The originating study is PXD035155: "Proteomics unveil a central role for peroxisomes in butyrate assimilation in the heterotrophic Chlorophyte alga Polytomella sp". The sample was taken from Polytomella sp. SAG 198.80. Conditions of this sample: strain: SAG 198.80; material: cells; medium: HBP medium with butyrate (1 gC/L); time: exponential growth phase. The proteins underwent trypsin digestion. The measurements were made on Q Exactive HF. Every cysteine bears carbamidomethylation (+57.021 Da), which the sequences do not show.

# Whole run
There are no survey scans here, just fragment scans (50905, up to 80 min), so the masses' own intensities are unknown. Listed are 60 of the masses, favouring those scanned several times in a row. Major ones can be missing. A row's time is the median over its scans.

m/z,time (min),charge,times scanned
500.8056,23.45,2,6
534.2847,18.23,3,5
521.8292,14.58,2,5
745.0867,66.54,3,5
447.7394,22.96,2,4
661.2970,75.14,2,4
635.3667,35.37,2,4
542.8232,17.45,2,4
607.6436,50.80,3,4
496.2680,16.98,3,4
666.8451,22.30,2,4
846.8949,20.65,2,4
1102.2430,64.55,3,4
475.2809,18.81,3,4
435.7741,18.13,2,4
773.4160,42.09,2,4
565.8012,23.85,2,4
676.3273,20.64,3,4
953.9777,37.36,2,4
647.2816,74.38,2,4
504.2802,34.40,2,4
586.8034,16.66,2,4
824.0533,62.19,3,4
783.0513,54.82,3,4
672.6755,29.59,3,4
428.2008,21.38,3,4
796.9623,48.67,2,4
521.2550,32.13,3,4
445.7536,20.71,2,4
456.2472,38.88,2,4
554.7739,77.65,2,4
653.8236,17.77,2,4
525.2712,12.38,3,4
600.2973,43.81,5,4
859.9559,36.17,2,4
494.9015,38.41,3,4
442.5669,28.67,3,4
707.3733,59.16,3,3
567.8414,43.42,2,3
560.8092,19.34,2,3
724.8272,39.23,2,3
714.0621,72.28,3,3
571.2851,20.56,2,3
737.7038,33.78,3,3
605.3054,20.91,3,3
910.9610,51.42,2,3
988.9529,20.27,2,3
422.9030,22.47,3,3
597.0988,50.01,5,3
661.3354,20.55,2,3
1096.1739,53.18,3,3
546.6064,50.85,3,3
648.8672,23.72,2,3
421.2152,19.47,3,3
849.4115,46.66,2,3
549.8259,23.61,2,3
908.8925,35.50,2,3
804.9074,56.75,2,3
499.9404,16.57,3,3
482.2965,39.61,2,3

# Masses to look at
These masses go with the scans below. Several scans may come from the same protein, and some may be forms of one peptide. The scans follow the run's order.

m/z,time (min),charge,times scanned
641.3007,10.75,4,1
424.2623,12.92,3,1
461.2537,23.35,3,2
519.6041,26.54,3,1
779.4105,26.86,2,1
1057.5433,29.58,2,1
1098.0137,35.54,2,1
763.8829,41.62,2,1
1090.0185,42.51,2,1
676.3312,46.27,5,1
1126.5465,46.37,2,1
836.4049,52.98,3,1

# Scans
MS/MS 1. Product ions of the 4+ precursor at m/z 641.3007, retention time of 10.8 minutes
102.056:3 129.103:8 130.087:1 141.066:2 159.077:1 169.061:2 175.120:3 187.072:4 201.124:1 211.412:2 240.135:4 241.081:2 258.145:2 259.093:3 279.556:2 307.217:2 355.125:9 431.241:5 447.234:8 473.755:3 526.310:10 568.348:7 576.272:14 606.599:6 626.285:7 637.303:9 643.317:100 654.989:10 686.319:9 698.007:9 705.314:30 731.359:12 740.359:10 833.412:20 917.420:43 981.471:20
Candidate peptides: no reliable match

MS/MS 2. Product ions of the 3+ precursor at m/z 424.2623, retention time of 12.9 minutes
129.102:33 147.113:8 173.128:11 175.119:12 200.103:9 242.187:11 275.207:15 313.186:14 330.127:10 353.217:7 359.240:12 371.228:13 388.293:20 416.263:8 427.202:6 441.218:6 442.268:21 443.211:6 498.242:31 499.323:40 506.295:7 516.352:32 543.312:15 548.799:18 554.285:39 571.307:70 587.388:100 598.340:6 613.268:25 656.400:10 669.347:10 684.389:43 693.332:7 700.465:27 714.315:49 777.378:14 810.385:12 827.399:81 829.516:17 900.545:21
Candidate peptides: {"TAEKLLLNQLK": "80%"}
Labelled peaks: {"129.102": "y1-H2O", "147.113": "y1", "242.187": "y2-H2O", "371.228": "y3-NH3", "442.268": "b8++", "506.295": "b9++", "543.312": "b5", "656.400": "b6"}

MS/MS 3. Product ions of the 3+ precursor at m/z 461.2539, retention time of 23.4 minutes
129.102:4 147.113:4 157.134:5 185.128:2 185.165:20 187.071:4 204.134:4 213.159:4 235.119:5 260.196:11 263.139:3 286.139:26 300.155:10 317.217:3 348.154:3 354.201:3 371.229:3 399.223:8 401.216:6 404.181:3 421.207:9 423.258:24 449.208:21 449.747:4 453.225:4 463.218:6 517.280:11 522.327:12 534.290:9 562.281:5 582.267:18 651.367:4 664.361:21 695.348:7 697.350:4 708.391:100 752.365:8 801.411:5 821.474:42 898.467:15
Candidate peptides: {"LAEVAPHFAEIGK": "99%"}
Labelled peaks: {"129.102": "y1-H2O", "147.113": "y1", "157.134": "a2", "185.128": "b2", "204.134": "y2", "317.217": "y3", "401.216": "y7++", "449.747": "y8++", "664.361": "y6", "898.467": "y8"}

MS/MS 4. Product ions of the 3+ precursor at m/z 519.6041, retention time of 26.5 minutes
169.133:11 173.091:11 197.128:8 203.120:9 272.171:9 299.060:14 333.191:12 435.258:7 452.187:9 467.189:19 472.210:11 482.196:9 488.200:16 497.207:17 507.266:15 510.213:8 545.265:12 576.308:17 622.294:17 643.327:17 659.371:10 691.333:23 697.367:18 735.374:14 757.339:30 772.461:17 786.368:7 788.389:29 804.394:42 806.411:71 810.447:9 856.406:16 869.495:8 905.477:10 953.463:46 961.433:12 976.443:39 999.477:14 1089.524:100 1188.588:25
Candidate peptides: {"TAVPVLGDAREDWK": "99%"}
Labelled peaks: {"173.091": "b2", "333.191": "y2", "472.210": "int(DARE)", "545.265": "y9++", "643.327": "y11++", "804.394": "y6", "976.443": "y8", "1089.524": "y9", "1188.588": "y10"}

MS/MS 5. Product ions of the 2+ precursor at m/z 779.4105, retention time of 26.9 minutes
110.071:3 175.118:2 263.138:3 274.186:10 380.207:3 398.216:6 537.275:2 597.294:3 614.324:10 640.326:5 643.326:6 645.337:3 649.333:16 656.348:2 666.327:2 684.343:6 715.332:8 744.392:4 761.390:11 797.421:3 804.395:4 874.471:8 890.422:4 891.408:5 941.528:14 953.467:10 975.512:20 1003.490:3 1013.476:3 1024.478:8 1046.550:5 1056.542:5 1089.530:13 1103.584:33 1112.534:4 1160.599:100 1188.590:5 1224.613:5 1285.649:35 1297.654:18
Candidate peptides: {"TAVPVLGDAREDWK isolated at M+1": "80%"}
Labelled peaks: {"643.326": "y11++", "684.343": "y12-NH3++", "804.395": "y6", "1089.530": "y9", "1188.590": "y10", "1224.613": "b12", "1285.649": "y11"}

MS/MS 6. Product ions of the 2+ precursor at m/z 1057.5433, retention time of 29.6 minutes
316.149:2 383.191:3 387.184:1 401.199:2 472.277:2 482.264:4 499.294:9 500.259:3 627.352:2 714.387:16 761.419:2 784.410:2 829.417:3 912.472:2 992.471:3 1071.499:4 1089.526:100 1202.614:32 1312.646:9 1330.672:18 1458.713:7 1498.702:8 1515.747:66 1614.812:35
Candidate peptides: {"ALSEVVGQQLPYDSQPQVR": "99%"}
Labelled peaks: {"316.149": "int(SEV)", "383.191": "b4-H2O", "401.199": "b4", "472.277": "a5", "482.264": "b5-H2O", "499.294": "y4", "500.259": "b5", "627.352": "y5", "714.387": "y6", "784.410": "b8", "829.417": "y7", "912.472": "b9", "992.471": "y8", "1071.499": "y9-H2O", "1089.526": "y9", "1202.614": "y10", "1312.646": "y11-H2O", "1330.672": "y11", "1458.713": "y12", "1498.702": "y13-NH3", "1515.747": "y13", "1614.812": "y14"}

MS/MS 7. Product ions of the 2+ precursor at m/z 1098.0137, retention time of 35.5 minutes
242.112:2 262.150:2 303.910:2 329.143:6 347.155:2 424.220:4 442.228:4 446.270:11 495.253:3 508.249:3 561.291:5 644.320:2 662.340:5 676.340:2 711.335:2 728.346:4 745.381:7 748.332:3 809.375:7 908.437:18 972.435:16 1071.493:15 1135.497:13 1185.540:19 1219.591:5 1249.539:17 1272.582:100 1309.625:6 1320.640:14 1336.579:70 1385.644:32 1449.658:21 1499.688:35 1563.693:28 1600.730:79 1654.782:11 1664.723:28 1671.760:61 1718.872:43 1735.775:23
Candidate peptides: {"STASLATNISNYYM(ox)TDAISR": "99%"}
Labelled peaks: {"242.112": "b3-H2O", "262.150": "y2", "329.143": "b4-H2O", "347.155": "b4", "442.228": "b5-H2O", "446.270": "y4", "561.291": "y5", "662.340": "y6", "728.346": "b8-H2O", "745.381": "y7-CH4SO", "809.375": "y7", "908.437": "y8-CH4SO", "972.435": "y8", "1071.493": "y9-CH4SO", "1135.497": "y9", "1185.540": "y10-CH4SO", "1249.539": "y10", "1336.579": "y11", "1449.658": "y12", "1499.688": "y13-CH4SO", "1563.693": "y13", "1735.775": "y15"}

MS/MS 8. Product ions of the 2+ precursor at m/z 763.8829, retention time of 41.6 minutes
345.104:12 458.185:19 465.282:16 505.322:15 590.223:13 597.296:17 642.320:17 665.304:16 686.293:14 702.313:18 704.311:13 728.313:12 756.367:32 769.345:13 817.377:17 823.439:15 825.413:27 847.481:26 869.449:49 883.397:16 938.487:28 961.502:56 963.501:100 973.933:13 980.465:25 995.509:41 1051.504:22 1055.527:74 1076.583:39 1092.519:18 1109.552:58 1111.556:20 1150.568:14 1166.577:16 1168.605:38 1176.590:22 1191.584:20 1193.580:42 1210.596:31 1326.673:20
Candidate peptides: {"AESALWLNGQYFK": "99%"}
Labelled peaks: {"642.320": "y5", "756.367": "y6", "869.449": "y7", "1055.527": "y8", "1168.605": "y9", "1326.673": "y11"}

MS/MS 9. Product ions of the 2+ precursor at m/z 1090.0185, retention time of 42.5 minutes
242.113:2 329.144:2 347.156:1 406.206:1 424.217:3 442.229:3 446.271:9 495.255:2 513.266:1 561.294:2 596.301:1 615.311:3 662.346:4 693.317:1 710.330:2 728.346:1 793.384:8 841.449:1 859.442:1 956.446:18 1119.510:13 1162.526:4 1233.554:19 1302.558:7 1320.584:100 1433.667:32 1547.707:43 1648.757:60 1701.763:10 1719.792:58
Compared with scan 7, the neutral mass is about 15.99 Da lighter. Recurring here: that scan's b4, y4, y5 and y6. Shifted by that mass: scan 7's y7 to 793.384, y8 to 956.446, y9 to 1119.510, y10 to 1233.554, y11 to 1320.584.
Candidate peptides: {"STASLATNISNYYMTDAISR": "99%"}
Labelled peaks: {"242.113": "b3-H2O", "329.144": "b4-H2O", "347.156": "b4", "442.229": "b5-H2O", "446.271": "y4", "513.266": "b6-H2O", "561.294": "y5", "662.346": "y6", "793.384": "y7", "859.442": "b9", "956.446": "y8", "1119.510": "y9", "1233.554": "y10", "1320.584": "y11", "1433.667": "y12", "1547.707": "y13", "1648.757": "y14", "1719.792": "y15"}

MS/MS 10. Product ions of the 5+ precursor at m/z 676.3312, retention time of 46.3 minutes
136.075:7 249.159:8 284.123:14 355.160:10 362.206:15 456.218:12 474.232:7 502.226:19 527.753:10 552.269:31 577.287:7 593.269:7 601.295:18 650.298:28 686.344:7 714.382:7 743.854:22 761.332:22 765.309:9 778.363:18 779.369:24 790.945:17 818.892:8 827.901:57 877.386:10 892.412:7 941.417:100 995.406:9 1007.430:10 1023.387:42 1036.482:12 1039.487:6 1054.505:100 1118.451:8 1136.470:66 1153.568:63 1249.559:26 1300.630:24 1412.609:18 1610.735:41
Candidate peptides: {"VVYLLGSDDFKDEEIPADAFVIYQGHHGDK": "90%"}
Labelled peaks: {"136.075": "imm Y", "284.123": "int(PAD)", "355.160": "int(PADA)", "362.206": "b3", "456.218": "y4", "502.226": "int(PADAF)", "527.753": "y9++", "552.269": "y15+++", "577.287": "y10++", "593.269": "y5", "601.295": "int(PADAFV)", "650.298": "y6", "686.344": "y12++", "743.854": "y13++", "761.332": "y7-NH3", "778.363": "y7", "779.369": "y14++", "818.892": "y15-H2O++", "827.901": "y15++", "941.417": "y8", "1036.482": "y9-H2O", "1039.487": "b19++", "1054.505": "y9", "1153.568": "y10", "1300.630": "y11", "1610.735": "b14"}

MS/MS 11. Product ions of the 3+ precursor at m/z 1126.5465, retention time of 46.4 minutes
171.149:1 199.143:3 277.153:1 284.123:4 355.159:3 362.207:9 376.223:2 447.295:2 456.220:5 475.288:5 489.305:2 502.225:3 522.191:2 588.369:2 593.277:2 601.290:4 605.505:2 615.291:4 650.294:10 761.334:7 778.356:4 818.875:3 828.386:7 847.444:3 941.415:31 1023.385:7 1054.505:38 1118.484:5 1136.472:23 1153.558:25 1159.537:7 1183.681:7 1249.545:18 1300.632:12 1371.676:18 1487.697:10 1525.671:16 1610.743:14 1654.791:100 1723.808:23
Same neutral mass as scan 10, in a different charge state and at about the same time. The peaks in common include that scan's y4, y5, y6, y7, y8, y9, y10 and y11.
Candidate peptides: {"VVYLLGSDDFKDEEIPADAFVIYQGHHGDK": "99%"}
Labelled peaks: {"171.149": "a2", "199.143": "b2", "277.153": "int(YL)", "284.123": "int(PAD)", "355.159": "int(PADA)", "362.207": "b3", "376.223": "int(VYL)", "447.295": "a4", "456.220": "y4", "475.288": "b4", "489.305": "int(VYLL)", "502.225": "int(PADAF)", "588.369": "b5", "593.277": "y5", "601.290": "int(PADAFV)", "650.294": "y6", "761.334": "y7-NH3", "778.356": "y7", "818.875": "y15-H2O++", "847.444": "b8", "941.415": "y8", "1054.505": "y9", "1153.558": "y10", "1300.632": "y11", "1371.676": "y12", "1610.743": "b14", "1654.791": "y15", "1723.808": "b15"}

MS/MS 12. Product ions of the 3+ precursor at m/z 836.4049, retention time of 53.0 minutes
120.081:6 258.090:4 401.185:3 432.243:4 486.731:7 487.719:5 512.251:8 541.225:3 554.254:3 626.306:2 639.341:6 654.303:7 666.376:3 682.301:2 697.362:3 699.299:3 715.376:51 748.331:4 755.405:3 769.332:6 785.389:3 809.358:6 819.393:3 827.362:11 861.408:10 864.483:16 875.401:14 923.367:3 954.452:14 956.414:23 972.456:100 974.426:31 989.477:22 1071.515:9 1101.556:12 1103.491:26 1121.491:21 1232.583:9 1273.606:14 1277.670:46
Candidate peptides: {"AGPNTNGSQFFICTVPTPWLDGK": "90%"}
Labelled peaks: {"120.081": "imm F", "432.243": "y4", "512.251": "int(PWLD)", "697.362": "y6-H2O", "699.299": "b8", "715.376": "y6", "809.358": "b9-H2O", "827.362": "b9", "956.414": "b10-H2O", "974.426": "b10", "1103.491": "b11-H2O", "1121.491": "b11", "1273.606": "y11"}

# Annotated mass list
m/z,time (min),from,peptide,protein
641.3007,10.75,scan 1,unlabelled,-
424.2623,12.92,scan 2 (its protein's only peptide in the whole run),TAEKLLLNQLK (uncertain),"XPG N-terminal domain-containing protein (A0A7S0V514), if the peptide is right (rests on one peptide)"
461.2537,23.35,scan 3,LAEVAPHFAEIGK,4Fe-4S Mo/W bis-MGD-type domain-containing protein (A0A7S0YAQ0)
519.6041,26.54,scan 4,TAVPVLGDAREDWK,4Fe-4S Mo/W bis-MGD-type domain-containing protein (A0A7S0YAQ0)
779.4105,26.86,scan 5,TAVPVLGDAREDWK isolated at M+1 (uncertain),"4Fe-4S Mo/W bis-MGD-type domain-containing protein (A0A7S0YAQ0), if the peptide is right"
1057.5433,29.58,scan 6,ALSEVVGQQLPYDSQPQVR,4Fe-4S Mo/W bis-MGD-type domain-containing protein (A0A7S0YAQ0)
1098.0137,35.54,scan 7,STASLATNISNYYM(ox)TDAISR,4Fe-4S Mo/W bis-MGD-type domain-containing protein (A0A7S0YAQ0)
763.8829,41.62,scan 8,AESALWLNGQYFK,4Fe-4S Mo/W bis-MGD-type domain-containing protein (A0A7S0YAQ0)
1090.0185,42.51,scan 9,STASLATNISNYYMTDAISR,4Fe-4S Mo/W bis-MGD-type domain-containing protein (A0A7S0YAQ0)
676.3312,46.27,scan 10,VVYLLGSDDFKDEEIPADAFVIYQGHHGDK,4Fe-4S Mo/W bis-MGD-type domain-containing protein (A0A7S0YAQ0)
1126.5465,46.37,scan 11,VVYLLGSDDFKDEEIPADAFVIYQGHHGDK,4Fe-4S Mo/W bis-MGD-type domain-containing protein (A0A7S0YAQ0)
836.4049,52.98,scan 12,AGPNTNGSQFFICTVPTPWLDGK,Peptidyl-prolyl cis-trans isomerase (A0A7S0V5V1)

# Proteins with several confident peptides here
- Scans 3, 4, 6, 7, 8, 9, 10 and 11: 6 peptides of 4Fe-4S Mo/W bis-MGD-type domain-containing protein (PPAR00522_LOCUS2517, A0A7S0YAQ0, Polytomella parva). These scans cover residues 275-304, 337-350, 354-372, 375-400 and 412-431 of its 445 residues. Scan 5 may belong here too.